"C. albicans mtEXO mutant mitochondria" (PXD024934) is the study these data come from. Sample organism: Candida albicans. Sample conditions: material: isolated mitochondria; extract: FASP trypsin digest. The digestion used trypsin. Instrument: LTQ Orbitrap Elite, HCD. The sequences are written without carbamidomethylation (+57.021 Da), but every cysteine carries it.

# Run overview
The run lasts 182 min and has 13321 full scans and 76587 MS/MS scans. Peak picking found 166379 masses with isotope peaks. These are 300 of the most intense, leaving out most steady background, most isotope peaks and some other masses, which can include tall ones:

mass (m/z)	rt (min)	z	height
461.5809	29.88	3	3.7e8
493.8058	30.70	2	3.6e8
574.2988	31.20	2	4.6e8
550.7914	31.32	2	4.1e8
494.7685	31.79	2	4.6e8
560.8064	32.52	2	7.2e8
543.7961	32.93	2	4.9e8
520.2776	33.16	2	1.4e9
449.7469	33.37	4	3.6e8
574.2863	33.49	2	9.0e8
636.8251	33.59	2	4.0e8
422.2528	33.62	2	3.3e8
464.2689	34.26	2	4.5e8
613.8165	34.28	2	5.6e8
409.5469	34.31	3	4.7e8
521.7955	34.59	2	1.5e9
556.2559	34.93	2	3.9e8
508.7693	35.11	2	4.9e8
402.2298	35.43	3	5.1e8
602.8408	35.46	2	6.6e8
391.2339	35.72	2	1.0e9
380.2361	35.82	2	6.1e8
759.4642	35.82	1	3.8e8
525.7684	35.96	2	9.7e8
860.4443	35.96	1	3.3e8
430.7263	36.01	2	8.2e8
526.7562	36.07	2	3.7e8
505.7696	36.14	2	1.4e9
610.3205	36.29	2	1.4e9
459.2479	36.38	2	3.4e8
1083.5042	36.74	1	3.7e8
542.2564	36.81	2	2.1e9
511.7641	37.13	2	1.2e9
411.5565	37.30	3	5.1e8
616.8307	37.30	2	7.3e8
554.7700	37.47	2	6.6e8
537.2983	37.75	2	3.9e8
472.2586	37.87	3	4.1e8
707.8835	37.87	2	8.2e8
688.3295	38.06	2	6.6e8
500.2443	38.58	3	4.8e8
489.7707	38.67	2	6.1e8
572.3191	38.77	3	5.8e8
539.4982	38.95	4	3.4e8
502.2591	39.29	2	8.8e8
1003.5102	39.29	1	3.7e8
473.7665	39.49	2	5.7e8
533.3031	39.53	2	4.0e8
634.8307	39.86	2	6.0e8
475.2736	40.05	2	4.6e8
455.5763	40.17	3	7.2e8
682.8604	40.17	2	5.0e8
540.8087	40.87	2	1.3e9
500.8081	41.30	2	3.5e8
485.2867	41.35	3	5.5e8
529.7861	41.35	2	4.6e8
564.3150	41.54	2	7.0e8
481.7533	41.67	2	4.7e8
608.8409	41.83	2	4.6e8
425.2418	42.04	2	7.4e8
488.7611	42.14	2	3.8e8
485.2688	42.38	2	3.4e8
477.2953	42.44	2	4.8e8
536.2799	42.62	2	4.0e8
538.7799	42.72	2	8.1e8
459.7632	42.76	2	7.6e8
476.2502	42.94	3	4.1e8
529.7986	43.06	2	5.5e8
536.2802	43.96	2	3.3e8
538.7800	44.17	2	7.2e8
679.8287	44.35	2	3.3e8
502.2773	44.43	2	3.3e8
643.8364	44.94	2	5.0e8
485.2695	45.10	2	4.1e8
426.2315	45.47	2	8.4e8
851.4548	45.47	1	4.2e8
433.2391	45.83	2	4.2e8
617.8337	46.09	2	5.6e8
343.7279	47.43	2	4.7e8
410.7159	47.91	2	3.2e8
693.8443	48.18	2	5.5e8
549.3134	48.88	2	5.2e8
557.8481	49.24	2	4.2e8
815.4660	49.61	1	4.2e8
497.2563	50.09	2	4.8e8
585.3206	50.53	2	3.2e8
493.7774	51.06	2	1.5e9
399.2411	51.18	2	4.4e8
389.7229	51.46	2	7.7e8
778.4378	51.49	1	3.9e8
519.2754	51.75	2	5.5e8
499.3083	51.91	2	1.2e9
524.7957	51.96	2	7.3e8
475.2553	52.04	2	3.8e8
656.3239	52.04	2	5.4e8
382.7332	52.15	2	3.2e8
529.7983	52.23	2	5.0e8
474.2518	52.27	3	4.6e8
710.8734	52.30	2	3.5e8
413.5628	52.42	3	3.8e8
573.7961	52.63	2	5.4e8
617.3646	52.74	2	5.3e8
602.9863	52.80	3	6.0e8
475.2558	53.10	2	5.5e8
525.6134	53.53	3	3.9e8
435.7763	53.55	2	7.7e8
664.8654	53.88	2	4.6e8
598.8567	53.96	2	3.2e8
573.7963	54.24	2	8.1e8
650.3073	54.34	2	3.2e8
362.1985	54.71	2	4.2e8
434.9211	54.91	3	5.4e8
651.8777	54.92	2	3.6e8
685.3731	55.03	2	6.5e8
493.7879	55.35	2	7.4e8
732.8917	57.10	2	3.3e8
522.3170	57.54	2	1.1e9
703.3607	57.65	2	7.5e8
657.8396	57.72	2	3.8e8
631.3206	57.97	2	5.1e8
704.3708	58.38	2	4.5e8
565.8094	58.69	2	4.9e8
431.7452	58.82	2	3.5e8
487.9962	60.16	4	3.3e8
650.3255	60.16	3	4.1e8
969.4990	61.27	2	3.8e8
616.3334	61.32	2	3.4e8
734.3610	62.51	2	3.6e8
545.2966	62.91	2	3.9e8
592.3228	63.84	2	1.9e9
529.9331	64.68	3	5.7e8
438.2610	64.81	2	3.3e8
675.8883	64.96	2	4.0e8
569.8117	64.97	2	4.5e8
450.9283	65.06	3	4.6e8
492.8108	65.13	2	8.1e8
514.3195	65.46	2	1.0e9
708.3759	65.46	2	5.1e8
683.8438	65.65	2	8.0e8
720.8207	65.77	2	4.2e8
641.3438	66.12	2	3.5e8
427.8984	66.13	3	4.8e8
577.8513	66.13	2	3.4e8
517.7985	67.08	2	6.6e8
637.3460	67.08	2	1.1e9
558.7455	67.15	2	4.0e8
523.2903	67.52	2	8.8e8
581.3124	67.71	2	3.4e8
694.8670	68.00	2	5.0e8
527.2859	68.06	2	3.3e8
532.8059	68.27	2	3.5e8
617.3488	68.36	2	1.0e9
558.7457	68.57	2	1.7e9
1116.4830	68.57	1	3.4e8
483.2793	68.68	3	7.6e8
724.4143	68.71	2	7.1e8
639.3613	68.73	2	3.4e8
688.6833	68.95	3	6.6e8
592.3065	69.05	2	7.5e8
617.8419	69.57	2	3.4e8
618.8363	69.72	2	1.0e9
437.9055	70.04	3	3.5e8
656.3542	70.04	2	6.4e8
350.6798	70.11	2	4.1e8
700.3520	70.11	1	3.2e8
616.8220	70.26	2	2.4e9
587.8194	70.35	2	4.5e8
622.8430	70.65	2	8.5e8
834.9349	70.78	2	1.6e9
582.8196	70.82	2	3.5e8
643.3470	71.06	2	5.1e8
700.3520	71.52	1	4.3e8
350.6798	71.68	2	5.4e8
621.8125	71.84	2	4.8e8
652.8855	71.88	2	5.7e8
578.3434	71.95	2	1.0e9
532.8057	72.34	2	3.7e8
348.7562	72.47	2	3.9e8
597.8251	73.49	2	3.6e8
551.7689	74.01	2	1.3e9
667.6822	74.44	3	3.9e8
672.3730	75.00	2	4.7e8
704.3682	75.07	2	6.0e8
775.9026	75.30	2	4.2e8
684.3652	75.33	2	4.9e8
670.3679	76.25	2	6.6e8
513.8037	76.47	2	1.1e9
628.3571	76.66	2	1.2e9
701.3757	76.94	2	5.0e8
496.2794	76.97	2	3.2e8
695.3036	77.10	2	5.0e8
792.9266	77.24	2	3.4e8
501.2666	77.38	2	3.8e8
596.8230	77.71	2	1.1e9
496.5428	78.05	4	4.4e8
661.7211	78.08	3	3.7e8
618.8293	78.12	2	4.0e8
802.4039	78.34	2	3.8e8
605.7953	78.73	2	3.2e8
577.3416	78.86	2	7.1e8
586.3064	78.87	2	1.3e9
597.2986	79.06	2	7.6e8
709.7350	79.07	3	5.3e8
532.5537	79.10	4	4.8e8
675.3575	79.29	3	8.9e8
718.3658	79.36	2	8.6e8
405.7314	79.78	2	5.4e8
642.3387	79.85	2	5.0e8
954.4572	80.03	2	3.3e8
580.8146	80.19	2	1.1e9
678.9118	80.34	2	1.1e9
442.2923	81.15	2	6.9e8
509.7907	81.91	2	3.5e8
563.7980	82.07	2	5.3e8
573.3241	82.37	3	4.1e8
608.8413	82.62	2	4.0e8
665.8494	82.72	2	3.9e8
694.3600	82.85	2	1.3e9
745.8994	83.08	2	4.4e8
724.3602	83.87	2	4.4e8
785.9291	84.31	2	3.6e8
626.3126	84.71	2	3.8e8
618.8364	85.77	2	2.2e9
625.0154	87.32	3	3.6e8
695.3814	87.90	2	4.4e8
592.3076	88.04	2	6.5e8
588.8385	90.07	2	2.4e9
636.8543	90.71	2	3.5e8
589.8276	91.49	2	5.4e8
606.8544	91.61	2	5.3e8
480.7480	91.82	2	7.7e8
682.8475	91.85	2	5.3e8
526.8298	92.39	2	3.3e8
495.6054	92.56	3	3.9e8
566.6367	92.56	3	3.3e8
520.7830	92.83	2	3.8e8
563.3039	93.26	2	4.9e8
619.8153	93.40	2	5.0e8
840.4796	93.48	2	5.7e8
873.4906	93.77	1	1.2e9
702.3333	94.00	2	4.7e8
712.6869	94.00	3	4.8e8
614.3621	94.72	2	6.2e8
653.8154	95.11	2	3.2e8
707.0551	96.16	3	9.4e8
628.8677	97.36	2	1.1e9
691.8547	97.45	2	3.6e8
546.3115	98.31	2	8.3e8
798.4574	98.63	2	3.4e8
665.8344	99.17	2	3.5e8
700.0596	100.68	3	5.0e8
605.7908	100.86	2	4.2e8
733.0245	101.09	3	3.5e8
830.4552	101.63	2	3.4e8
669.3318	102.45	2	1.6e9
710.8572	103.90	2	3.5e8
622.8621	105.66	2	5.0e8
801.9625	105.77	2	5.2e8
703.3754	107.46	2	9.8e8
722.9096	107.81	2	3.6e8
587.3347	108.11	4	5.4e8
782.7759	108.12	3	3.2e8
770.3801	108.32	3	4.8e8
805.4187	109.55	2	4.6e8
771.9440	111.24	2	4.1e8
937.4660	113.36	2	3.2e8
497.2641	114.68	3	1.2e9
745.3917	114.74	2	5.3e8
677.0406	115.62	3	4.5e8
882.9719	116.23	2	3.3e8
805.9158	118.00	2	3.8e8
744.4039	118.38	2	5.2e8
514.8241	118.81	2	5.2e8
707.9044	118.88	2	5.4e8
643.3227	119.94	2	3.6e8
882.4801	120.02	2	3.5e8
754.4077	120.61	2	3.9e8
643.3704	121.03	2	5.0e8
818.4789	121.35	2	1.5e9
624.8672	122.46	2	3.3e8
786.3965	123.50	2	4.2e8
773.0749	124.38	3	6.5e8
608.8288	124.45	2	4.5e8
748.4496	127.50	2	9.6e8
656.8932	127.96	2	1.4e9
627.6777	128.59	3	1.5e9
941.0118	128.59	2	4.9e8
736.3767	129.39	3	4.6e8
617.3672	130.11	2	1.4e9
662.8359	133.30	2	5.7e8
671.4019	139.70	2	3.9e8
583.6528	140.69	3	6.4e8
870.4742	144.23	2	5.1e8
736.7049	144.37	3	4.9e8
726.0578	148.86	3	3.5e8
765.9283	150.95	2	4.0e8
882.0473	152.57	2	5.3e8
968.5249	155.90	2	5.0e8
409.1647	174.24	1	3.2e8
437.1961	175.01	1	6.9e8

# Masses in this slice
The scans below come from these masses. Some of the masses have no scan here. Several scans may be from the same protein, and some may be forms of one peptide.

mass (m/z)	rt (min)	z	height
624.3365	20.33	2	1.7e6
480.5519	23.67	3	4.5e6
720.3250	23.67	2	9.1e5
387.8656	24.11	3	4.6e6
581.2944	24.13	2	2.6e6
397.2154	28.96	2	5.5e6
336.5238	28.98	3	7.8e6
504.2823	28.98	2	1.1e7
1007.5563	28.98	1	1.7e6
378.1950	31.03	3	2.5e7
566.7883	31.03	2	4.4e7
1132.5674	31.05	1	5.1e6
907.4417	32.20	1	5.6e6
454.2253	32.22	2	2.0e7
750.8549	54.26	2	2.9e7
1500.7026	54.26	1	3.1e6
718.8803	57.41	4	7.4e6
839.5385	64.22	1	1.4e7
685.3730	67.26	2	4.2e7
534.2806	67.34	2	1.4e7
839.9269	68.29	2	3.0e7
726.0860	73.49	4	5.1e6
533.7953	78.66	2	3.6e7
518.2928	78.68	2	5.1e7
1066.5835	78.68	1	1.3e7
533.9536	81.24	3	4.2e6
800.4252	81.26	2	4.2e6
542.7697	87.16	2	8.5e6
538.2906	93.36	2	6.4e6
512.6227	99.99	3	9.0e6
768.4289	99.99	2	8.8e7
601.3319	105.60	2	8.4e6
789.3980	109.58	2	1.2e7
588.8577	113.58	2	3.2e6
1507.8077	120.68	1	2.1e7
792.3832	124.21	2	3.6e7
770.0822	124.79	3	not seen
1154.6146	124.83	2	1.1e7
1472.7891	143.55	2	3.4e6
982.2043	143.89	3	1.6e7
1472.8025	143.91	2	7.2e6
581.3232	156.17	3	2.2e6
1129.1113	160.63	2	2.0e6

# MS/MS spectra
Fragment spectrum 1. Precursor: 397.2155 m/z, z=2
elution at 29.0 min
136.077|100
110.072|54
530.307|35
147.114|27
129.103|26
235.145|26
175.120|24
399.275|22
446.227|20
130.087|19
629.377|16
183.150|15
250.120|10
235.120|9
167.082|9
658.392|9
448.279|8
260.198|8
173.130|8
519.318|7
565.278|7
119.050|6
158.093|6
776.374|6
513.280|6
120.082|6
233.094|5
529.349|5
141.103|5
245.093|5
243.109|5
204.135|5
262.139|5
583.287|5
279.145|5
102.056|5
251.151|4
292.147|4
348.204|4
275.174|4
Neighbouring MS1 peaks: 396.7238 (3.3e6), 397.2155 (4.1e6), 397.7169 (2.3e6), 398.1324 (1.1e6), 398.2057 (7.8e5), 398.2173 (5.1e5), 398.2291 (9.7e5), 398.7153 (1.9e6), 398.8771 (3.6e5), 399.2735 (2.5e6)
What each peak is: immonium H = 110.072, y1-H2O+ = 129.103, y1-NH3+ = 130.087, y1+ = 147.114, a2+ = 183.150, y2+ = 262.139, y5++ = 292.147, b3+ = 348.204, y4+ = 446.227, y5-H2O+ = 565.278, y5+ = 583.287
Matches:
- PIHPSDK	95%

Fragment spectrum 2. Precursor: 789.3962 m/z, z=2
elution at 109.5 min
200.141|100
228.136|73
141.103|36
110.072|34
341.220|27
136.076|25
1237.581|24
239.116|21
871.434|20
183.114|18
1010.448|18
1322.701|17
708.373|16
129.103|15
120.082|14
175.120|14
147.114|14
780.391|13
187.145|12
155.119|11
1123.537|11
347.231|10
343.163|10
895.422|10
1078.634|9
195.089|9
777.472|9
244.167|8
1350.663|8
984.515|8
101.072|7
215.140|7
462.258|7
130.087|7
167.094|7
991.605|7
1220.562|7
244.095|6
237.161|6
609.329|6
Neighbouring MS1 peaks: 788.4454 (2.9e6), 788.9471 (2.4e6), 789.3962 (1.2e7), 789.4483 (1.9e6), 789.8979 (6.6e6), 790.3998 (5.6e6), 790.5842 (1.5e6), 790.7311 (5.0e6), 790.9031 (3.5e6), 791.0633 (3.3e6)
What each peak is: immonium F = 120.082, y1-H2O+ = 129.103, y1-NH3+ = 130.087, y1+ = 147.114, a2+ = 200.141, b2+ = 228.136, b3+ = 341.220, NLD internal = 343.163, y3+ = 347.231, y4+ = 462.258, y5+ = 609.329, y7+ = 780.391, y8+ = 895.422, y9+ = 1010.448, y10+ = 1123.537, y11-NH3+ = 1220.562, y11+ = 1237.581, y12+ = 1350.663
Matches:
- NLINLDDGNFDSIK	99%

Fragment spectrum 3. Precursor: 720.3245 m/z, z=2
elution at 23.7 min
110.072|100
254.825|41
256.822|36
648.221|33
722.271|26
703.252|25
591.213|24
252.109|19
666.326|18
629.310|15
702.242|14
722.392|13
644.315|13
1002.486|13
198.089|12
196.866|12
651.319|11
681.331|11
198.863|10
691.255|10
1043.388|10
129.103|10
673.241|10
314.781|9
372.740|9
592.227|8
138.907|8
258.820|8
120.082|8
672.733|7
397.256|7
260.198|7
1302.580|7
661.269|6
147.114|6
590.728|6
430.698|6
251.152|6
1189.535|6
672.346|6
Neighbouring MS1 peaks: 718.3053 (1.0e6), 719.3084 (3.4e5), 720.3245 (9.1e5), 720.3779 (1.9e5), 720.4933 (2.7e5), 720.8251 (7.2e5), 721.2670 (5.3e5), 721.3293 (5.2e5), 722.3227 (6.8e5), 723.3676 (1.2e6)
What each peak is: immonium H = 110.072, y1-H2O+ = 129.103, y1+ = 147.114, b2+ = 252.109, y2+ = 260.198, y3+ = 397.256, b10++ = 590.728, b9+ = 1043.388, y11+ = 1302.580
Matches:
- HNDDSSVCQHLK	90%

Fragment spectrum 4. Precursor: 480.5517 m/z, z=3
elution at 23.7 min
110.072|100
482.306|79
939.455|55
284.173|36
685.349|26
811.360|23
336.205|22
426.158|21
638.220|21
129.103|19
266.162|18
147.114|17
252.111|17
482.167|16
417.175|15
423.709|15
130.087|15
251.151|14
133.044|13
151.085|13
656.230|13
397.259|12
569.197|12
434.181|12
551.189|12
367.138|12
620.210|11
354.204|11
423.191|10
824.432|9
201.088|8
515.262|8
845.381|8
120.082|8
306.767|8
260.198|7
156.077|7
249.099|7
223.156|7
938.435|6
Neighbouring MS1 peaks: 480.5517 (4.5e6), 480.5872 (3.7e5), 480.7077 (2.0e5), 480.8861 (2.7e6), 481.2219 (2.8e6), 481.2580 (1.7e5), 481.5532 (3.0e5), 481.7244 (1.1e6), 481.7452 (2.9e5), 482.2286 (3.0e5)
Same neutral mass as scan 3, at another charge and at about the same time. Recurring here: that scan's b2+, y1+, y2+ and y3+.
What each peak is: immonium H = 110.072, y1-H2O+ = 129.103, y1-NH3+ = 130.087, immonium C(cam) = 133.044, y1+ = 147.114, b2+ = 252.111, y2+ = 260.198, b3+ = 367.138, y3+ = 397.259, CQH internal = 426.158, b4+ = 482.167, b5-H2O+ = 551.189, b5+ = 569.197, b6-H2O+ = 638.220, b6+ = 656.230, y5+ = 685.349
Matches:
- HNDDSSVCQHLK	99%

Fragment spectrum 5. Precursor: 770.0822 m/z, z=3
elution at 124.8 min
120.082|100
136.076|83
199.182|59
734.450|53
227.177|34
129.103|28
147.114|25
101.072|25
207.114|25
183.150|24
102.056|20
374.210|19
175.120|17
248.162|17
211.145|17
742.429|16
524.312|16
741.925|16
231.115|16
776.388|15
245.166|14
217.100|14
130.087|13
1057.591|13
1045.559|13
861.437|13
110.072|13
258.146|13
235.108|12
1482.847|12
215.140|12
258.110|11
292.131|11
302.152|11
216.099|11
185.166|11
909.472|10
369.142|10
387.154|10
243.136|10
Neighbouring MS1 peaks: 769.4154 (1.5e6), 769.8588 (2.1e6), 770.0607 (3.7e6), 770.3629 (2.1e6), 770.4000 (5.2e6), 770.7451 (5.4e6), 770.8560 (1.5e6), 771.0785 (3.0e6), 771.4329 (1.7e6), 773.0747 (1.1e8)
What each peak is: immonium Q = 101.072, immonium E = 102.056, y1-H2O+ = 129.103, y1-NH3+ = 130.087, immonium Y = 136.076, y1+ = 147.114, a2+ = 199.182, b2+ = 227.177, y2+ = 248.162, EEQ-H2O internal = 369.142, PIY internal = 374.210, EEQ internal = 387.154, y4+ = 524.312, y6+ = 734.450, b6+ = 776.388
Matches:
- LIEEQYLQESNNLPIYLTK	90%

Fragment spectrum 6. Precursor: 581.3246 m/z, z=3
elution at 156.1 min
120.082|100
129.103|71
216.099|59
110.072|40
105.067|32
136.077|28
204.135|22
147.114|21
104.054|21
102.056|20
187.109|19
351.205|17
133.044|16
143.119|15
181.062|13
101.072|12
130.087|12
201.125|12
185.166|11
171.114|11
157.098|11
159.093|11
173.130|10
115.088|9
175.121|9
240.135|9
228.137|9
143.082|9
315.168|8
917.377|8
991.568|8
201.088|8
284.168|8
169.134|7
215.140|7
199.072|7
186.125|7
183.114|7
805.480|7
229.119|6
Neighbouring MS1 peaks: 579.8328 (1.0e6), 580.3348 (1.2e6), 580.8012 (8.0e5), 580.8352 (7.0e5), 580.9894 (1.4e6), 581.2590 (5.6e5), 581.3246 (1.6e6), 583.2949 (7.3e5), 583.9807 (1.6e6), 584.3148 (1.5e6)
What each peak is: immonium Q = 101.072, immonium H = 110.072, immonium F = 120.082, y1-H2O+ = 129.103, y1-NH3+ = 130.087, y1+ = 147.114, immonium W = 159.093, y2-H2O+ = 186.125, y2-NH3+ = 187.109, b2-NH3+ = 199.072, LD-CO internal = 201.125, y2+ = 204.135, b2+ = 216.099, QV internal = 228.137, LD internal = 229.119, b3+ = 315.168, y3+ = 351.205, y7+ = 805.480, y8+ = 991.568
Matches:
- SQVIANHWLDLLFGK isolated at M+1	99%

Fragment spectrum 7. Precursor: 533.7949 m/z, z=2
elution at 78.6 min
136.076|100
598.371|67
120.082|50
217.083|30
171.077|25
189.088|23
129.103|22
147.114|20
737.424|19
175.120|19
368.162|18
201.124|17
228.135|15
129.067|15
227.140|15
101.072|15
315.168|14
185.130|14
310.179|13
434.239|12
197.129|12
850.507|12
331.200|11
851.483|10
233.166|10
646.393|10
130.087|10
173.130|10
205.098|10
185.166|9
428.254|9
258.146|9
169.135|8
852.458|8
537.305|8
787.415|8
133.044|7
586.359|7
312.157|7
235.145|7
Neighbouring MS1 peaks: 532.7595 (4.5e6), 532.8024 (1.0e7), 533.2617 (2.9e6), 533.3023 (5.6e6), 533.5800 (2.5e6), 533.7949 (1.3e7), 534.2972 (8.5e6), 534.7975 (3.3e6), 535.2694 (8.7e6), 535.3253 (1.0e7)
What each peak is: y1-H2O+ = 129.103, y1-NH3+ = 130.087, immonium Y = 136.076, y1+ = 147.114, a2+ = 189.088, b2+ = 217.083, y2+ = 310.179, b3-H2O+ = 312.157, SIN internal = 315.168, LSIN internal = 428.254, y4+ = 537.305, y6+ = 737.424, y7+ = 850.507
Matches:
- TDLSINLYK	99%

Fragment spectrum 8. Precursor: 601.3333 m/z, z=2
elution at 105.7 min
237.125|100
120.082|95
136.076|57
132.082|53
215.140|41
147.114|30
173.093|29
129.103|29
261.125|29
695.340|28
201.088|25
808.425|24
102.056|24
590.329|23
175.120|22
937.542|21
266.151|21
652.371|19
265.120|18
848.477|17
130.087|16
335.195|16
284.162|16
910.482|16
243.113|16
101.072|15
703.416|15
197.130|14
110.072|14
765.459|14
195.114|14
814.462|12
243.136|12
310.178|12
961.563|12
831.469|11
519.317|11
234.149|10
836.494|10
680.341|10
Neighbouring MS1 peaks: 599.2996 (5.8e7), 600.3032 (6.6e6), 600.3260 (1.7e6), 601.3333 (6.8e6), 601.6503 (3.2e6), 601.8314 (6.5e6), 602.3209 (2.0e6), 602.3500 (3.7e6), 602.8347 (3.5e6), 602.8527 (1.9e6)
What each peak is: immonium F = 120.082, y1-H2O+ = 129.103, y1-NH3+ = 130.087, immonium Y = 136.076, y1+ = 147.114, TA internal = 173.093, LT-H2O internal = 197.130, LT internal = 215.140, y2+ = 234.149, a2+ = 237.125, b2+ = 265.120, y3+ = 335.195, y6+ = 652.371, y7+ = 765.459, y8+ = 836.494, y9+ = 937.542
Matches:
- TYTALGFLTSK	90%

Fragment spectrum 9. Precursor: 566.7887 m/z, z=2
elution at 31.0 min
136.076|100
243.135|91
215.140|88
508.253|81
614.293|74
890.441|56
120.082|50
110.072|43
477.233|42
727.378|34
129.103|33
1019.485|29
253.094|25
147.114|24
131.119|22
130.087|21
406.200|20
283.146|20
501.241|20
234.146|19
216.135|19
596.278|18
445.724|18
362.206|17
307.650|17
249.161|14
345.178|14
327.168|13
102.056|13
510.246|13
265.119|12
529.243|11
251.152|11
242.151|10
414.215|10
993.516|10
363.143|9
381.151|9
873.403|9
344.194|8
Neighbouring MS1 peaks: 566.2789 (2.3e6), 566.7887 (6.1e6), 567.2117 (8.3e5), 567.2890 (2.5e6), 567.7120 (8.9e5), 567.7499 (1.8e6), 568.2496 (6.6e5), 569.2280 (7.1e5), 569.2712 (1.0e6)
What each peak is: immonium E = 102.056, immonium H = 110.072, y1-H2O+ = 129.103, y1-NH3+ = 130.087, immonium Y = 136.076, y1+ = 147.114, a2+ = 215.140, y2-H2O+ = 216.135, y2+ = 234.146, b2+ = 243.135, LH internal = 251.152, HD internal = 253.094, y5++ = 307.650, y3-H2O+ = 344.194, y3-NH3+ = 345.178, y3+ = 362.206, HDQ internal = 381.151, b3+ = 406.200, YLH internal = 414.215, y7++ = 445.724, y4+ = 477.233, y8-H2O++ = 501.241, y8++ = 510.246, YLHD internal = 529.243, y5-H2O+ = 596.278, y5+ = 614.293, y6+ = 727.378, y7+ = 890.441, y8+ = 1019.485
Matches:
- IEYLHDQSK	99%

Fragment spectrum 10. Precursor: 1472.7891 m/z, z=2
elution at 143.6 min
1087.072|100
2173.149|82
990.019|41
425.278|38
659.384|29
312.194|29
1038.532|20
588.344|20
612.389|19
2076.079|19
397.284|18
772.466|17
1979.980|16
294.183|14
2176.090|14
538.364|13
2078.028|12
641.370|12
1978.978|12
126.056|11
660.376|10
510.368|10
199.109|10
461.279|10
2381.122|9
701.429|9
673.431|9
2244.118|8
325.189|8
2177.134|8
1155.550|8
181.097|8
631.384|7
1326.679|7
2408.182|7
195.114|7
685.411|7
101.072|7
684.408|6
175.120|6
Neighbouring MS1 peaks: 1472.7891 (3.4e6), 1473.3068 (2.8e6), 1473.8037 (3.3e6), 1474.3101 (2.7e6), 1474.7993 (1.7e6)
What each peak is: immonium Q = 101.072, y1+ = 175.120, PT-H2O internal = 181.097, PP internal = 195.114, PT internal = 199.109, b3-H2O+ = 294.183, b3+ = 312.194, LNP internal = 325.189, a4+ = 397.284, b4+ = 425.278, LLYA internal = 461.279, a5+ = 510.368, b5+ = 538.364, PTLLY internal = 588.344, y5+ = 612.389, PTLLYA internal = 659.384, a6+ = 673.431, b6+ = 701.429, b7+ = 772.466, y19++ = 990.019, y21++ = 1087.072, y20+ = 2076.079, y21+ = 2173.149
Matches:
- IPTLLYAPPPPSASTIGLGNEQDLNPLR	90%

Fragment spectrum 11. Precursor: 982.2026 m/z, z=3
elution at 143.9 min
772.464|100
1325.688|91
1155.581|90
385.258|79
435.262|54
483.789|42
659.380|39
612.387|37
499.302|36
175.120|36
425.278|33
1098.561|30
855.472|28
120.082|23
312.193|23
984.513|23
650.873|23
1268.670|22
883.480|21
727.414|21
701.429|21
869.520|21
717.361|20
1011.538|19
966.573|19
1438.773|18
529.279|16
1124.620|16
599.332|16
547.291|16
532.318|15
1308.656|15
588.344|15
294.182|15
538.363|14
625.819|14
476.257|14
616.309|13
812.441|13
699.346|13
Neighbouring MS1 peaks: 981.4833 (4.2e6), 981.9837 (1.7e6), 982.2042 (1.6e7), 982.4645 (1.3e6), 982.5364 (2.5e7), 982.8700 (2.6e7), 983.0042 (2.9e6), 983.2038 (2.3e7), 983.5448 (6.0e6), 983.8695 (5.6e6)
The same neutral mass as scan 10, at another charge and at about the same time. Shared peaks include that scan's b3+, b4+, b5+, b6+, b7+, y1+ and y5+.
What each peak is: y1+ = 175.120, b3-H2O+ = 294.182, b3+ = 312.193, y3+ = 385.258, b4+ = 425.278, PPPPS internal = 476.257, y4+ = 499.302, b5+ = 538.363, PPPPSA internal = 547.291, PTLLY internal = 588.344, y5+ = 612.387, PTLLYA internal = 659.380, b6+ = 701.429, y6+ = 727.414, b7+ = 772.464, y7+ = 855.472, b8+ = 869.520, b9+ = 966.573, y8+ = 984.513, y9+ = 1098.561, y10+ = 1155.581, y11+ = 1268.670, y12-NH3+ = 1308.656, y12+ = 1325.688, y13+ = 1438.773
Matches:
- IPTLLYAPPPPSASTIGLGNEQDLNPLR	98%

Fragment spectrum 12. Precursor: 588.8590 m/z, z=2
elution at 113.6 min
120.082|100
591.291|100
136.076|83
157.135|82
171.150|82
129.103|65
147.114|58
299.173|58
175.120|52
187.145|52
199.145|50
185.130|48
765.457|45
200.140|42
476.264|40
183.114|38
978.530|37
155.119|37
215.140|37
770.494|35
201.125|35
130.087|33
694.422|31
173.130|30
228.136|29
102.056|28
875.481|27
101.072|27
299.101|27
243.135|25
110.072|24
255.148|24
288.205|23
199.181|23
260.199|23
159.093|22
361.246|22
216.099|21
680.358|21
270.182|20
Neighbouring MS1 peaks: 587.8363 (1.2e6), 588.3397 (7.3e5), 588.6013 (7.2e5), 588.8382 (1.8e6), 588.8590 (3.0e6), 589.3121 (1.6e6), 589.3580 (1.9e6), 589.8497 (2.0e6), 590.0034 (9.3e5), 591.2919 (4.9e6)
What each peak is: y1-H2O+ = 129.103, y1-NH3+ = 130.087, immonium Y = 136.076, y1+ = 147.114, a2+ = 157.135, b2+ = 185.130, y2+ = 260.199, b3+ = 299.173, y3+ = 361.246, y6+ = 694.422, y7+ = 765.457
Matches:
- ALNIAGLYTLK	99%

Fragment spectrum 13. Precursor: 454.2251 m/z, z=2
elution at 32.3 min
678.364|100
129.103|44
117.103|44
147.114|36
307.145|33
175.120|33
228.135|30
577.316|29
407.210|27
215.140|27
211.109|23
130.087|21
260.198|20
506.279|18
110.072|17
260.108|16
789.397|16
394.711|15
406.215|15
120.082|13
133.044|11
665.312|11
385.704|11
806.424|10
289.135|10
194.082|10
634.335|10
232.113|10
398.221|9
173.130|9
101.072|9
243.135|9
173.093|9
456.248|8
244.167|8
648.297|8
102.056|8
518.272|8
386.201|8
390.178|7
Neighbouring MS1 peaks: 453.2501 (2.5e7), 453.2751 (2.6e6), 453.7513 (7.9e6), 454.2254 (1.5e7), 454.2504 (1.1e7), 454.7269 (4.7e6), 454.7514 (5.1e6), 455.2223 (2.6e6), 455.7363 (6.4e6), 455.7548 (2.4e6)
What each peak is: immonium E = 102.056, y1-H2O+ = 129.103, y1-NH3+ = 130.087, immonium C(cam) = 133.044, y1+ = 147.114, a2+ = 215.140, b2+ = 243.135, y2-H2O+ = 289.135, y2+ = 307.145, y3+ = 406.215, y5+ = 665.312
Matches:
- LECVVCK	99%

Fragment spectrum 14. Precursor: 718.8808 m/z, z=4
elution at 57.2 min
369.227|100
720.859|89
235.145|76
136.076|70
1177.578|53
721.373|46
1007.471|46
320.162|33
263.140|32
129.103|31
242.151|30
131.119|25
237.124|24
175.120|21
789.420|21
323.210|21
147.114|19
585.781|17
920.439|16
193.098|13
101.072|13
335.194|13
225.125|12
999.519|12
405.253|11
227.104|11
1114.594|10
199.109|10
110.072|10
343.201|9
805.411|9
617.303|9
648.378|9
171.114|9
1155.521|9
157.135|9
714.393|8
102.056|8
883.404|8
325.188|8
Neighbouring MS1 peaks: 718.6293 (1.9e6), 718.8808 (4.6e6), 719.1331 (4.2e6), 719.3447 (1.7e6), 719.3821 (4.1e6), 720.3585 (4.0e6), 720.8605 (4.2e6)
What each peak is: immonium Q = 101.072, immonium E = 102.056, immonium Y = 136.076, y1+ = 175.120, b2-NH3+ = 225.125, b2+ = 242.151, b3-H2O+ = 325.188, b3+ = 343.201, y3+ = 369.227, YIK internal = 405.253, y20+++ = 789.420, y9+ = 1114.594
Matches:
- LQTYPEEQQISKPSKPEYIKDPPR isolated at M+1	85%
- other	15%

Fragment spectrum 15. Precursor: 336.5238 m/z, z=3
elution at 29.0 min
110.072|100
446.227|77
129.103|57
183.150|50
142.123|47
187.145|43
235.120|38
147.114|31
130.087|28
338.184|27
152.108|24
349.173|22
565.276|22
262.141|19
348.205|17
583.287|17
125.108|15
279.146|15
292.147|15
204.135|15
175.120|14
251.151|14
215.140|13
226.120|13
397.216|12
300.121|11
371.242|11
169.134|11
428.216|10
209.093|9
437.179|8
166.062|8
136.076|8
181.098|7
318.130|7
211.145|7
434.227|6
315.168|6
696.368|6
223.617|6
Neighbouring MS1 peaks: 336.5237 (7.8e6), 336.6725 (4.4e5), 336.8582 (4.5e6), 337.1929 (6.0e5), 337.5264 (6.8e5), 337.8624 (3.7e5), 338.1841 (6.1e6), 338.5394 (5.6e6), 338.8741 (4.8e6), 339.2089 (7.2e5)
Against scan 1, the neutral mass is about 214.13 Da heavier. The two peak together, so the shorter may have broken off the longer in the ion source. Recurring here: scan 1's y1+, y2+, y4+, y5+ and y5++.
What each peak is: immonium H = 110.072, y1-H2O+ = 129.103, y1-NH3+ = 130.087, y1+ = 147.114, PI-CO internal = 183.150, a2+ = 187.145, PI internal = 211.145, b2+ = 215.140, y4++ = 223.617, HP internal = 235.120, IH internal = 251.151, y2+ = 262.141, y5++ = 292.147, PSD internal = 300.121, PIH internal = 348.205, y3+ = 349.173, y7++ = 397.216, y4-H2O+ = 428.216, HPSD internal = 437.179, y4+ = 446.227, y5-H2O+ = 565.276, y5+ = 583.287, y6+ = 696.368
Matches:
- LTPIHPSDK	99%

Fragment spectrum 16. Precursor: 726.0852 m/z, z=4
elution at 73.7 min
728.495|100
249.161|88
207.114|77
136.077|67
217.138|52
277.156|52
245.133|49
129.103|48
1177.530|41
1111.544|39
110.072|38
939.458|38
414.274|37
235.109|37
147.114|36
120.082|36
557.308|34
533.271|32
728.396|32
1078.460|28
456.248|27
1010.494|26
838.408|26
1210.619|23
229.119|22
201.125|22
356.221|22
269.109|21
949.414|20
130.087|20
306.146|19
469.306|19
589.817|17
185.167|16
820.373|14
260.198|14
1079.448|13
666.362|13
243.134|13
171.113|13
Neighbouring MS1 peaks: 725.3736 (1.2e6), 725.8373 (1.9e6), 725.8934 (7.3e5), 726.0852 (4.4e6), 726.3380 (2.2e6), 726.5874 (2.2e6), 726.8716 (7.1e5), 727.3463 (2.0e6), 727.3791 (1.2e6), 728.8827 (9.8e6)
What each peak is: immonium H = 110.072, immonium F = 120.082, y1-H2O+ = 129.103, y1-NH3+ = 130.087, y1+ = 147.114, a2+ = 207.114, b2+ = 235.109, b3+ = 306.146
Matches:
- SFAADTSESPQQHLEDENLHFNQQK isolated at M+1	40%
- SFAADTSESPQQHLEDEN(+0.98)LHFNQQK	5%
- other	55%
Either deamidation, or the instrument picked a heavier isotope.

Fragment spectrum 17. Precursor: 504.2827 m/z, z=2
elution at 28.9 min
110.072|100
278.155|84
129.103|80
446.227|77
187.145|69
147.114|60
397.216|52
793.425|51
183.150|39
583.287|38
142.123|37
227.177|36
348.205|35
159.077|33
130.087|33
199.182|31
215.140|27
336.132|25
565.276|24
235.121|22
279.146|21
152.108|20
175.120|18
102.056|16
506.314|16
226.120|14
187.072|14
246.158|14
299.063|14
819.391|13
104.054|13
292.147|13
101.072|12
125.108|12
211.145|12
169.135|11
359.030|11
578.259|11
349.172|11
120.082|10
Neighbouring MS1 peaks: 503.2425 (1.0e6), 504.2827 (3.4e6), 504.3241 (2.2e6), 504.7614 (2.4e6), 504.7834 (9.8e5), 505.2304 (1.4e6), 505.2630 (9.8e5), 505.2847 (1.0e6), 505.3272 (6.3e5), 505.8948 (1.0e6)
Same neutral mass as scan 15, in a different charge state and at about the same time. The peaks in common include that scan's b2+, y1+, y3+, y4+, y5+, y5++ and y7++.
What each peak is: immonium H = 110.072, y1-H2O+ = 129.103, y1-NH3+ = 130.087, y1+ = 147.114, PI-CO internal = 183.150, a2+ = 187.145, PI internal = 211.145, b2+ = 215.140, HP internal = 235.121, y5++ = 292.147, PIH internal = 348.205, y3+ = 349.172, y7++ = 397.216, y4+ = 446.227, y5-H2O+ = 565.276, y5+ = 583.287, y7+ = 793.425
Matches:
- LTPIHPSDK	99%

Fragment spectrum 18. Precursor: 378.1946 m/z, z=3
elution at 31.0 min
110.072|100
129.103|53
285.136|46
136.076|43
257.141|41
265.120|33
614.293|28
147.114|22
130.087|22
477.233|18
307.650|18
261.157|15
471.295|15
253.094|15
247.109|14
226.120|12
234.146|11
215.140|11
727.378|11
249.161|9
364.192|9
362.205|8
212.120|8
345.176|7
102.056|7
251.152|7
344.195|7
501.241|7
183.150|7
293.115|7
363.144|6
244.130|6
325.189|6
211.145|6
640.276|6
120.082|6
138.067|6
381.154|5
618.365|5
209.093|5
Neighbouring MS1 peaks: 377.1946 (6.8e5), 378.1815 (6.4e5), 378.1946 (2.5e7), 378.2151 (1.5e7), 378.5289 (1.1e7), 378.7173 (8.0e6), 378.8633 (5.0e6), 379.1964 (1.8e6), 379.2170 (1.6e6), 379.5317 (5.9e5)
Same neutral mass as scan 9, in a different charge state and at about the same time. The peaks in common include scan 9's y1+, y2+, y3+, y4+, y5+, y5++ and y6+.
What each peak is: immonium E = 102.056, immonium H = 110.072, y1-H2O+ = 129.103, y1-NH3+ = 130.087, immonium Y = 136.076, y1+ = 147.114, a2+ = 215.140, y2+ = 234.146, LH internal = 251.152, HD internal = 253.094, EY-CO internal = 265.120, EY internal = 293.115, y5++ = 307.650, y3-H2O+ = 344.195, y3-NH3+ = 345.176, y3+ = 362.205, y6++ = 364.192, HDQ internal = 381.154, y4+ = 477.233, y8-H2O++ = 501.241, y5+ = 614.293, y6+ = 727.378
Matches:
- IEYLHDQSK	99%

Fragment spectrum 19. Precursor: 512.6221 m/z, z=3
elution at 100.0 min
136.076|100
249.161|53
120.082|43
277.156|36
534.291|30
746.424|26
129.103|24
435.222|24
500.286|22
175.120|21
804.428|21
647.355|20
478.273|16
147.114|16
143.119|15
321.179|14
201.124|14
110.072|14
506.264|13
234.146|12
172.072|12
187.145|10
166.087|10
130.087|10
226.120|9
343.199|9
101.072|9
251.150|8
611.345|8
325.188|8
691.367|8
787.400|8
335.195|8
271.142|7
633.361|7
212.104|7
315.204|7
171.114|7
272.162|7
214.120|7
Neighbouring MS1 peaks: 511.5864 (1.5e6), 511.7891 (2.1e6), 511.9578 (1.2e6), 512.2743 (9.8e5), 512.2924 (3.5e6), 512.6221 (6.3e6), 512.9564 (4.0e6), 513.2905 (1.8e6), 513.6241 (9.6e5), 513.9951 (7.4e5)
What each peak is: y1-H2O+ = 129.103, y1-NH3+ = 130.087, immonium Y = 136.076, GI-CO internal = 143.119, y1+ = 147.114, GI internal = 171.114, GN internal = 172.072, NV internal = 214.120, y2+ = 234.146, a2+ = 249.161, GNV internal = 271.142, TGI internal = 272.162, b2+ = 277.156, y3+ = 321.179, ATGI internal = 343.199, y4+ = 435.222, b5+ = 506.264, y5+ = 534.291, y6+ = 633.361, y8-NH3+ = 787.400, y8+ = 804.428
Matches:
- IYATGIIGNVVNSSK	99%

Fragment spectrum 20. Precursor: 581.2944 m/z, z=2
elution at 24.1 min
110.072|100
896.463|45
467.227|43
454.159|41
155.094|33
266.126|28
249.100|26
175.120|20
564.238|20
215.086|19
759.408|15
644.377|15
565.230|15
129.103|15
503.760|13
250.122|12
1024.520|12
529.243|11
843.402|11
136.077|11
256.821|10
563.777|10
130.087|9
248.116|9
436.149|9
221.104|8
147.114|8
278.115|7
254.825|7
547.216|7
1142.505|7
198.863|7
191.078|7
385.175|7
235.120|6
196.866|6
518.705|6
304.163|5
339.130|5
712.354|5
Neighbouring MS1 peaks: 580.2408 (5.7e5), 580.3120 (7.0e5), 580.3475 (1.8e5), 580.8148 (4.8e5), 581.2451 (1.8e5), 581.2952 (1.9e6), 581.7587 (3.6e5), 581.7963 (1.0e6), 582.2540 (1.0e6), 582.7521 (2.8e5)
What each peak is: immonium H = 110.072, y1+ = 175.120, b2-H2O+ = 248.116, b2-NH3+ = 249.100, b2+ = 266.126, y2+ = 304.163, b3-H2O+ = 385.175, y8-H2O++ = 503.760, y5+ = 644.377, y6+ = 759.408, y7+ = 896.463, y8+ = 1024.520
Matches:
- HQHDNLIER	99%

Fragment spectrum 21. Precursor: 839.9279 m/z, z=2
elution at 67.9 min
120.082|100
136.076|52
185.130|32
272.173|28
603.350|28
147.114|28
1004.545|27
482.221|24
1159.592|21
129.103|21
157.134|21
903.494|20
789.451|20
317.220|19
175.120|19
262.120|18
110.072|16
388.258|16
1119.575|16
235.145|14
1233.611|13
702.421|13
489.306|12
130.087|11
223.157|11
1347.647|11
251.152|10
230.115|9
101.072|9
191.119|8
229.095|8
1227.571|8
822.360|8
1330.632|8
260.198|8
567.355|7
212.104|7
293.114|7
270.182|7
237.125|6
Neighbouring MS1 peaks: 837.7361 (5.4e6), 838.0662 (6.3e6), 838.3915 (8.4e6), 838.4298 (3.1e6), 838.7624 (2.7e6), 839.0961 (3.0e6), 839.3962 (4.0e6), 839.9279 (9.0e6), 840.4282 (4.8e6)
What each peak is: immonium F = 120.082, y1-H2O+ = 129.103, y1-NH3+ = 130.087, y1+ = 147.114, a2+ = 157.134, b2+ = 185.130, TAG-H2O internal = 212.104, NN internal = 229.095, TAG internal = 230.115, y2+ = 260.198, FN internal = 262.120, y3+ = 317.220, y4+ = 388.258, y5+ = 489.306, y6+ = 603.350, y7+ = 702.421, y8+ = 789.451, y9+ = 903.494, y10+ = 1004.545, y11+ = 1119.575, y12+ = 1233.611, y13-NH3+ = 1330.632, y13+ = 1347.647
Matches:
- LAFNNDTNSVNTAGIK	99%

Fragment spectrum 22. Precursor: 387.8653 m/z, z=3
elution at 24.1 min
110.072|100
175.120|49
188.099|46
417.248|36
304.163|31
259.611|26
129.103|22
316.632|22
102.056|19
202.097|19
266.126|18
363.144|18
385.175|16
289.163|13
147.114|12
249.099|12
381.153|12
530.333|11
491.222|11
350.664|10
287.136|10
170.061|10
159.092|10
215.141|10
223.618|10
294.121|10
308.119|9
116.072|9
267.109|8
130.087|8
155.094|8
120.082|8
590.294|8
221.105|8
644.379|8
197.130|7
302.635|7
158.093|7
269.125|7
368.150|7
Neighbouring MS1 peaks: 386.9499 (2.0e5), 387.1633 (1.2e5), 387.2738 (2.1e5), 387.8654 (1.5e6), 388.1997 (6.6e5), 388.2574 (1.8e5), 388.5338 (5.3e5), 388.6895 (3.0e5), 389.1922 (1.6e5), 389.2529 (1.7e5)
Same neutral mass as scan 20, in a different charge state and at about the same time. Recurring here: scan 20's b2+, y1+, y2+ and y5+.
What each peak is: immonium E = 102.056, immonium H = 110.072, y1-NH3+ = 158.093, y1+ = 175.120, b3++ = 202.097, b2-NH3+ = 249.099, b4++ = 259.611, b2+ = 266.126, y2-NH3+ = 287.136, y2+ = 304.163, b5-NH3++ = 308.119, b5++ = 316.632, QHD internal = 381.153, b3-H2O+ = 385.175, y3+ = 417.248, y4+ = 530.333, y5+ = 644.379
Matches:
- HQHDNLIER	99%

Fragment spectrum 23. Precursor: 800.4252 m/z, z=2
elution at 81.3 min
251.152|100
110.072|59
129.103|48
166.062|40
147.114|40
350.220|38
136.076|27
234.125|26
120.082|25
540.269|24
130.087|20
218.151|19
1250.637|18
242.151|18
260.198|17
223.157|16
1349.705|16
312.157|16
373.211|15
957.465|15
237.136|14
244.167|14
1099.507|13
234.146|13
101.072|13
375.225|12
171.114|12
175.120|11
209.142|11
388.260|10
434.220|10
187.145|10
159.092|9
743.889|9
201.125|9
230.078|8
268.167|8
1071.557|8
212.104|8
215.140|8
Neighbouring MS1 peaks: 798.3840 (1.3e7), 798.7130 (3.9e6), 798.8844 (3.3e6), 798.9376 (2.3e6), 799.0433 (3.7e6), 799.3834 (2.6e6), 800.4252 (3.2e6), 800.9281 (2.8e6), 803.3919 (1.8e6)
What each peak is: immonium Q = 101.072, immonium H = 110.072, immonium F = 120.082, y1-H2O+ = 129.103, y1-NH3+ = 130.087, y1+ = 147.114, AV internal = 171.114, y2-NH3+ = 201.125, HV-CO internal = 209.142, y2+ = 218.151, a2+ = 223.157, HV internal = 237.136, AVA internal = 242.151, b2+ = 251.152, b3+ = 350.220, y4+ = 388.260, y13++ = 743.889, b9+ = 1099.507, y11+ = 1250.637, y12+ = 1349.705
Matches:
- IHVTQEDFELAVAK	99%

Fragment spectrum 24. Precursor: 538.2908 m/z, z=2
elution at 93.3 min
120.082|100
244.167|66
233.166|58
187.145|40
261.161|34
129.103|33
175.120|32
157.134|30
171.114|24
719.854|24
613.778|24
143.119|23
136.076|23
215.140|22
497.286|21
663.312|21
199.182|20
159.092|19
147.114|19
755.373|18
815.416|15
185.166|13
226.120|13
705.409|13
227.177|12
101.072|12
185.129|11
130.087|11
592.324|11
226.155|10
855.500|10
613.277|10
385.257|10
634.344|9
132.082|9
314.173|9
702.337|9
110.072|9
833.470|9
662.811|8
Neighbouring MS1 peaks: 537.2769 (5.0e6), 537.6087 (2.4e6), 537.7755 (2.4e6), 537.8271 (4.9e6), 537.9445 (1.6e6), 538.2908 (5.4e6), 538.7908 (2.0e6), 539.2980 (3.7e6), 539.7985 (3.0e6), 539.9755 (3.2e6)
What each peak is: immonium F = 120.082, y1-H2O+ = 129.103, y1-NH3+ = 130.087, y1+ = 147.114, y2-H2O+ = 226.155, a2+ = 233.166, y2+ = 244.167, b2+ = 261.161, y6+ = 702.337, y7+ = 815.416
Matches:
- LFLIDDDPK	99%

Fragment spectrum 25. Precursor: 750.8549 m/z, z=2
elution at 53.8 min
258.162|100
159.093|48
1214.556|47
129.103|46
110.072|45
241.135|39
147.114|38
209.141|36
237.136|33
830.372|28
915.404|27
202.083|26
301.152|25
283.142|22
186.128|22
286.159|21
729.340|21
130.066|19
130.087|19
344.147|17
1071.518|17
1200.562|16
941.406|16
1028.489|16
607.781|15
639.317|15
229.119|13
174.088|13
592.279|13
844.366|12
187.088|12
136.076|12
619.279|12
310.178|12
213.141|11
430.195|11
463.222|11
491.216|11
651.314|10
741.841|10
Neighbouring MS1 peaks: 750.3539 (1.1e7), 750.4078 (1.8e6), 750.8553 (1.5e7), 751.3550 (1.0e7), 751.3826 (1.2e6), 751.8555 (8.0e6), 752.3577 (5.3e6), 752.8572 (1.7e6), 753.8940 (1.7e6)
What each peak is: y1-H2O+ = 129.103, y1-NH3+ = 130.087, immonium Y = 136.076, y1+ = 147.114, a2+ = 174.088, b2+ = 202.083, b3-H2O+ = 283.142, b3+ = 301.152, y2+ = 310.178, b4+ = 430.195, y7+ = 830.372, y8-NH3+ = 941.406, y9+ = 1071.518, y10+ = 1200.562
Matches:
- NSVELQGGDQYYK	98%
Another precursor seems to contribute: WVGEIADHCEGVK (2+), giving b2+ = 286.159, y5+ = 592.279, y6+ = 729.340, y7+ = 844.366, y8+ = 915.404, y9+ = 1028.489, y11+ = 1214.556

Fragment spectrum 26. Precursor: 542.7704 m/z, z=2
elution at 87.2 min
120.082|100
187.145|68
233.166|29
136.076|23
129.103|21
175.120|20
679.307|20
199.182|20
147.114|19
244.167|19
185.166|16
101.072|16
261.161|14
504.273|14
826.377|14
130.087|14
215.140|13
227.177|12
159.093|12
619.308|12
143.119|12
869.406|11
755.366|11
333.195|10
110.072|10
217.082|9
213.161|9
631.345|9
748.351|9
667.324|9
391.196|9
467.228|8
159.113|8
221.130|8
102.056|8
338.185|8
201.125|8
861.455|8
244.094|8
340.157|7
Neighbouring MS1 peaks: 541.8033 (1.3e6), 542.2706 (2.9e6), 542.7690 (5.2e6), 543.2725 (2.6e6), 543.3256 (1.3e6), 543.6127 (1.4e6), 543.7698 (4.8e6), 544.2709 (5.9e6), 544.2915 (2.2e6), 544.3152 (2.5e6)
What each peak is: immonium F = 120.082, y1-H2O+ = 129.103, y1-NH3+ = 130.087, y1+ = 147.114, a2+ = 187.145, b2+ = 215.140, y2+ = 244.167, y7+ = 869.406
Matches:
- TLNFGCFPK isolated at M+1	75%
- other	25%

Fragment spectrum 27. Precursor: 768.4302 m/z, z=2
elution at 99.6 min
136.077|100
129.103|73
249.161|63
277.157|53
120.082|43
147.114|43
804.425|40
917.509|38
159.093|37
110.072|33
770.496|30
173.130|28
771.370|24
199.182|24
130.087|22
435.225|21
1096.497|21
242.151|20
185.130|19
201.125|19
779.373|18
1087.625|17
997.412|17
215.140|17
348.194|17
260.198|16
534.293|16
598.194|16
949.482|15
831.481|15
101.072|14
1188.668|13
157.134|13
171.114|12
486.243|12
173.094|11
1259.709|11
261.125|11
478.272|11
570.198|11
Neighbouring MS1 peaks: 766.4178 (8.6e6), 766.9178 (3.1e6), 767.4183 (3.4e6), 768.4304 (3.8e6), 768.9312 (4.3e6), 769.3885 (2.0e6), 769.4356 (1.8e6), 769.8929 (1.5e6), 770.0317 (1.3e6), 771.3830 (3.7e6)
The same neutral mass as scan 19, at another charge and at about the same time. The peaks in common include scan 19's b2+, y1+, y4+, y5+ and y8+.
What each peak is: y1-H2O+ = 129.103, y1-NH3+ = 130.087, immonium Y = 136.077, y1+ = 147.114, GI internal = 171.114, AT internal = 173.094, a2+ = 249.161, b2+ = 277.157, b3+ = 348.194, y4+ = 435.225, y5+ = 534.293, y8+ = 804.425, y9+ = 917.509, y11+ = 1087.625, y12+ = 1188.668, y13+ = 1259.709
Matches:
- IYATGIIGNVVNSSK	99%

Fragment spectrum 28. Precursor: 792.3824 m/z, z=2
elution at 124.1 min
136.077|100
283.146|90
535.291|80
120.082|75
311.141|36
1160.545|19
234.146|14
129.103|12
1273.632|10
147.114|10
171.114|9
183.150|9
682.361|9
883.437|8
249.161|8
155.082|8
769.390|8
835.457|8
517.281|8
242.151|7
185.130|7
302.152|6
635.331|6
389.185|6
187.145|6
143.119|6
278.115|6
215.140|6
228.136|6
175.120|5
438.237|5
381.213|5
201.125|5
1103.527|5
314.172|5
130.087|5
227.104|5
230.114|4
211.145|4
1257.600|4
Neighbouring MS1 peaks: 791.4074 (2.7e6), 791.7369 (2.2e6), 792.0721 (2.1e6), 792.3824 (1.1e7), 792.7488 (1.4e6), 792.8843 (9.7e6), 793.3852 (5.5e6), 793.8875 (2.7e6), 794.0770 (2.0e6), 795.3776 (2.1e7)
What each peak is: immonium F = 120.082, y1-H2O+ = 129.103, y1-NH3+ = 130.087, immonium Y = 136.077, LG-CO internal = 143.119, y1+ = 147.114, PG internal = 155.082, LG internal = 171.114, LGG internal = 228.136, y2+ = 234.146, YN internal = 278.115, a2+ = 283.146, FPG internal = 302.152, b2+ = 311.141, y3+ = 381.213, SFPG internal = 389.185, y4+ = 438.237, y5-H2O+ = 517.281, y5+ = 535.291, y6+ = 682.361, y7+ = 769.390, y8+ = 883.437, y10+ = 1103.527, y11+ = 1160.545, y12+ = 1273.632
Matches:
- FYLGGYNSFPGFSK	99%

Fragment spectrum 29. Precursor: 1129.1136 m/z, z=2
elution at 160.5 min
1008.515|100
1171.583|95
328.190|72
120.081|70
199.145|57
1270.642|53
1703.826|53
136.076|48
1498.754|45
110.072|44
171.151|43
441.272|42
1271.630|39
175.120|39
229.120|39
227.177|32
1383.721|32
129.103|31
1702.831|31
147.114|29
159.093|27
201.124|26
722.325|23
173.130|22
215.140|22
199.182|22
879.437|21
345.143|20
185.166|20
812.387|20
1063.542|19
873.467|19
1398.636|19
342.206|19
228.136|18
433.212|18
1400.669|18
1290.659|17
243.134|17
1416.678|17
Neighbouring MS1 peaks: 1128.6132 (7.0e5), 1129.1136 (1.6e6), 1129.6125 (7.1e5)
What each peak is: immonium F = 120.081, immonium Y = 136.076, a2+ = 171.151, VT-CO internal = 173.130, y1+ = 175.120, b2+ = 199.145, LL-CO internal = 199.182, VT internal = 201.124, EL-CO internal = 215.140, LL internal = 227.177, VE internal = 229.120, EL internal = 243.134, b3+ = 328.190, VEL internal = 342.206, b4+ = 441.272, y7+ = 812.387, b8+ = 873.467, y9+ = 1008.515, y10+ = 1171.583, y11+ = 1270.642, y12+ = 1383.721, y13+ = 1498.754, y15+ = 1702.831, y15+ isotope = 1703.826
Matches:
- VVELLGFDIVYPVTGQTYSR isolated at M+1	90%

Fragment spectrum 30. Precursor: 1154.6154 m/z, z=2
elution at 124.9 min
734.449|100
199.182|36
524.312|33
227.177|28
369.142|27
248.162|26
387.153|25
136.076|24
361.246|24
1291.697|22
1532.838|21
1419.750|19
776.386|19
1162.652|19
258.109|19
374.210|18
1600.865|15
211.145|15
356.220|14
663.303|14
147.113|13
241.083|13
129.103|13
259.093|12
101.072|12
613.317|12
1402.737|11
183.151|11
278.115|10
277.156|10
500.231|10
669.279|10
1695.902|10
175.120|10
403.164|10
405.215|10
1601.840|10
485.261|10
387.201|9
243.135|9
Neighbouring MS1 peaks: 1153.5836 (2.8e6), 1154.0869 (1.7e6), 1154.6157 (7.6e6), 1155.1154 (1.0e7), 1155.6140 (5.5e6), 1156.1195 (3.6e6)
Same neutral mass as scan 5, at another charge and at about the same time. Shared peaks include that scan's b2+, b6+, y1+, y2+, y4+ and y6+.
What each peak is: immonium Q = 101.072, y1-H2O+ = 129.103, immonium Y = 136.076, y1+ = 147.113, LP-CO internal = 183.151, a2+ = 199.182, LP internal = 211.145, b2+ = 227.177, EE-H2O internal = 241.083, IE internal = 243.135, y2+ = 248.162, EQ internal = 258.109, EE internal = 259.093, YL internal = 277.156, b3+ = 356.220, y3+ = 361.246, EEQ-H2O internal = 369.142, PIY internal = 374.210, EEQ internal = 387.153, QYL internal = 405.215, b4+ = 485.261, y4+ = 524.312, b5+ = 613.317, y6+ = 734.449, b6+ = 776.386, y10+ = 1162.652, y11+ = 1291.697, y12-NH3+ = 1402.737, y12+ = 1419.750, y13+ = 1532.838, y14+ = 1695.902
Matches:
- LIEEQYLQESNNLPIYLTK	99%

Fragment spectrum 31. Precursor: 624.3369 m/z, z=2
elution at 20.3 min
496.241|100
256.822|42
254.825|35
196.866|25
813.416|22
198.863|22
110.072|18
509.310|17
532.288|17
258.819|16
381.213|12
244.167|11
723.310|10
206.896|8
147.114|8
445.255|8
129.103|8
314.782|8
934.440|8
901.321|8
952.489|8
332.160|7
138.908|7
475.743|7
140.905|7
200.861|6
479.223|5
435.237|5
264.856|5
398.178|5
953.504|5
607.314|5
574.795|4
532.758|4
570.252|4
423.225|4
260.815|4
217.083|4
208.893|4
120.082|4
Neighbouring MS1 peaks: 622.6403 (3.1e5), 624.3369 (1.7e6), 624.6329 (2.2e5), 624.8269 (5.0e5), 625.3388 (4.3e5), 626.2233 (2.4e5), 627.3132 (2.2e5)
What each peak is: -
Matches: no reliable match

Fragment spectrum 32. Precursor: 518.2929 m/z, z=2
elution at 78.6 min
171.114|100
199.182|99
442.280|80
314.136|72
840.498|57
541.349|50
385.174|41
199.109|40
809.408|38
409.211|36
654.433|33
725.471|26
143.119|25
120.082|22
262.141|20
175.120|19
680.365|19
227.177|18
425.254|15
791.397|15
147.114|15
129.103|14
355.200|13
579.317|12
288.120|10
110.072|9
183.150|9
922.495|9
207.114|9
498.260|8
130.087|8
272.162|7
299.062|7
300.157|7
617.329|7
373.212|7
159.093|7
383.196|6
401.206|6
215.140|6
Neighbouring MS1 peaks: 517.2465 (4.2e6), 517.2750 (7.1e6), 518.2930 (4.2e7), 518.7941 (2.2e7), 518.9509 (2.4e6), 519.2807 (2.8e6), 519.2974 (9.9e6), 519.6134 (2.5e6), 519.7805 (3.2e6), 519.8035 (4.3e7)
What each peak is: immonium F = 120.082, y1-H2O+ = 129.103, y1-NH3+ = 130.087, y1+ = 147.114, a2+ = 199.182, b2+ = 227.177, y2+ = 262.141, TGI internal = 272.162, ETG internal = 288.120, IETG internal = 401.206, y3+ = 409.211, y5+ = 579.317, y6+ = 680.365, y7-H2O+ = 791.397, y7+ = 809.408, y8+ = 922.495
Matches:
- LIETGIFDK	99%

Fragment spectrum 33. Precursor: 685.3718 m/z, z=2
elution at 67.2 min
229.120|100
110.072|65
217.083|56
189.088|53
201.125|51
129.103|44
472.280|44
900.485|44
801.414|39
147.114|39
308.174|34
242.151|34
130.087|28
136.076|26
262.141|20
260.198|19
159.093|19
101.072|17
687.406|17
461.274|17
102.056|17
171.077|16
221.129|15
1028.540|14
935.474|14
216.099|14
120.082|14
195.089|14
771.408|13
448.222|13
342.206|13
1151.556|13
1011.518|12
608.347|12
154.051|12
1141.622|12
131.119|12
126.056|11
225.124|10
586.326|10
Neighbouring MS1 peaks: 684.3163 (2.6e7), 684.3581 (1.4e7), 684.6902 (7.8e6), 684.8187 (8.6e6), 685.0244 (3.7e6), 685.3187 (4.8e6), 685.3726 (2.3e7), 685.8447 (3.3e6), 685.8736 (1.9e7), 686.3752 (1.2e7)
What each peak is: immonium Q = 101.072, immonium E = 102.056, y1-H2O+ = 129.103, y1-NH3+ = 130.087, y1+ = 147.114, a2+ = 201.125, NT internal = 216.099, b2+ = 229.120, LQ internal = 242.151, y2+ = 260.198, b3+ = 342.206, y4+ = 472.280, y5+ = 586.326, y7+ = 801.414, y8+ = 900.485, y9-NH3+ = 1011.518, y9+ = 1028.540, y10+ = 1141.622
Matches:
- VELQVNTNPDLK	99%

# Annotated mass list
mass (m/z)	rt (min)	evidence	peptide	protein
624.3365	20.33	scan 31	no label	-
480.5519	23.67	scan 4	HNDDSSVCQHLK	YPP1
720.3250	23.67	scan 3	HNDDSSVCQHLK	YPP1
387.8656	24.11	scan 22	HQHDNLIER	YPP1
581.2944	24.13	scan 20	HQHDNLIER	YPP1
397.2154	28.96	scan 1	PIHPSDK	SAM51
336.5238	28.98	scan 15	LTPIHPSDK	SAM51
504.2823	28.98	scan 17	LTPIHPSDK	SAM51
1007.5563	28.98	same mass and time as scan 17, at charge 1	LTPIHPSDK	SAM51
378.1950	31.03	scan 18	IEYLHDQSK	SAM51
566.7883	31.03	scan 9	IEYLHDQSK	SAM51
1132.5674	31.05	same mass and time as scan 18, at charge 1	IEYLHDQSK	SAM51
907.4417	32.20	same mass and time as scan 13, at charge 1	LECVVCK	RPL44
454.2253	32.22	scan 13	LECVVCK	RPL44
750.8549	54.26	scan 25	NSVELQGGDQYYK	SAM51
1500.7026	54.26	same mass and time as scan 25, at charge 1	NSVELQGGDQYYK	SAM51
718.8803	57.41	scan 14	LQTYPEEQQISKPSKPEYIKDPPR isolated at M+1	YPP1
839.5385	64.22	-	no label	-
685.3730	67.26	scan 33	VELQVNTNPDLK	SAM51
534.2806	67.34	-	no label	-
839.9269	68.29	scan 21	LAFNNDTNSVNTAGIK	SAM51
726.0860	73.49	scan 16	SFAADTSESPQQHLEDENLHFNQQK isolated at M+1 (only a guess)	YPP1, if the peptide is right
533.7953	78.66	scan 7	TDLSINLYK	SAM51
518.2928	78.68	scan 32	LIETGIFDK	SAM51
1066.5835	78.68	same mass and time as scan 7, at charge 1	TDLSINLYK	SAM51
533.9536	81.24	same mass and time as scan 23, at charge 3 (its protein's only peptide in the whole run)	IHVTQEDFELAVAK	RPT6 (rests on one peptide)
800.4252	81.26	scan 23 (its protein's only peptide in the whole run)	IHVTQEDFELAVAK	RPT6 (rests on one peptide)
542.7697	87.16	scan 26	TLNFGCFPK isolated at M+1 (uncertain)	YPP1, if the peptide is right
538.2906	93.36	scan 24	LFLIDDDPK	YPP1
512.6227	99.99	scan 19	IYATGIIGNVVNSSK	SAM51
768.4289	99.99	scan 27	IYATGIIGNVVNSSK	SAM51
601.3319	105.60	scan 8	TYTALGFLTSK	YPP1
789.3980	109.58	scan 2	NLINLDDGNFDSIK	SAM51
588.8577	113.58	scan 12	ALNIAGLYTLK	YPP1
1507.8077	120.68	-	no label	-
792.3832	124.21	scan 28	FYLGGYNSFPGFSK	SAM51
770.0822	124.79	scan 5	LIEEQYLQESNNLPIYLTK	SAM51
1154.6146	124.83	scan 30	LIEEQYLQESNNLPIYLTK	SAM51
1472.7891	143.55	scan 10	IPTLLYAPPPPSASTIGLGNEQDLNPLR	SAM51
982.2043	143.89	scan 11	IPTLLYAPPPPSASTIGLGNEQDLNPLR	SAM51
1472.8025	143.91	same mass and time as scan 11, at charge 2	IPTLLYAPPPPSASTIGLGNEQDLNPLR	SAM51
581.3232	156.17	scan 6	SQVIANHWLDLLFGK isolated at M+1	YPP1
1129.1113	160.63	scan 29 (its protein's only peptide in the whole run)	VVELLGFDIVYPVTGQTYSR isolated at M+1	ADE13 (rests on one peptide)

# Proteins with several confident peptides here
- Scans 1, 2, 5, 7, 9, 10, 11, 15, 17, 18, 19, 21, 25, 27, 28, 30, 32 and 33: 13 peptides of Sam51p (SAM51, A0A1D8PN01). These scans cover residues 2-13, 16-34, 77-85, 240-253, 273-281, 314-322, 356-391, 400-442 and 478-493 of its 508 residues.
- Scans 3, 4, 6, 8, 12, 14, 20, 22 and 24: 7 peptides of Cargo-transport protein YPP1 (YPP1, A0A1D8PL54). These scans cover residues 191-205, 405-416, 634-644, 858-890, 930-940 and 986-994 of its 1072 residues. Scans 16 and 26 may belong here too.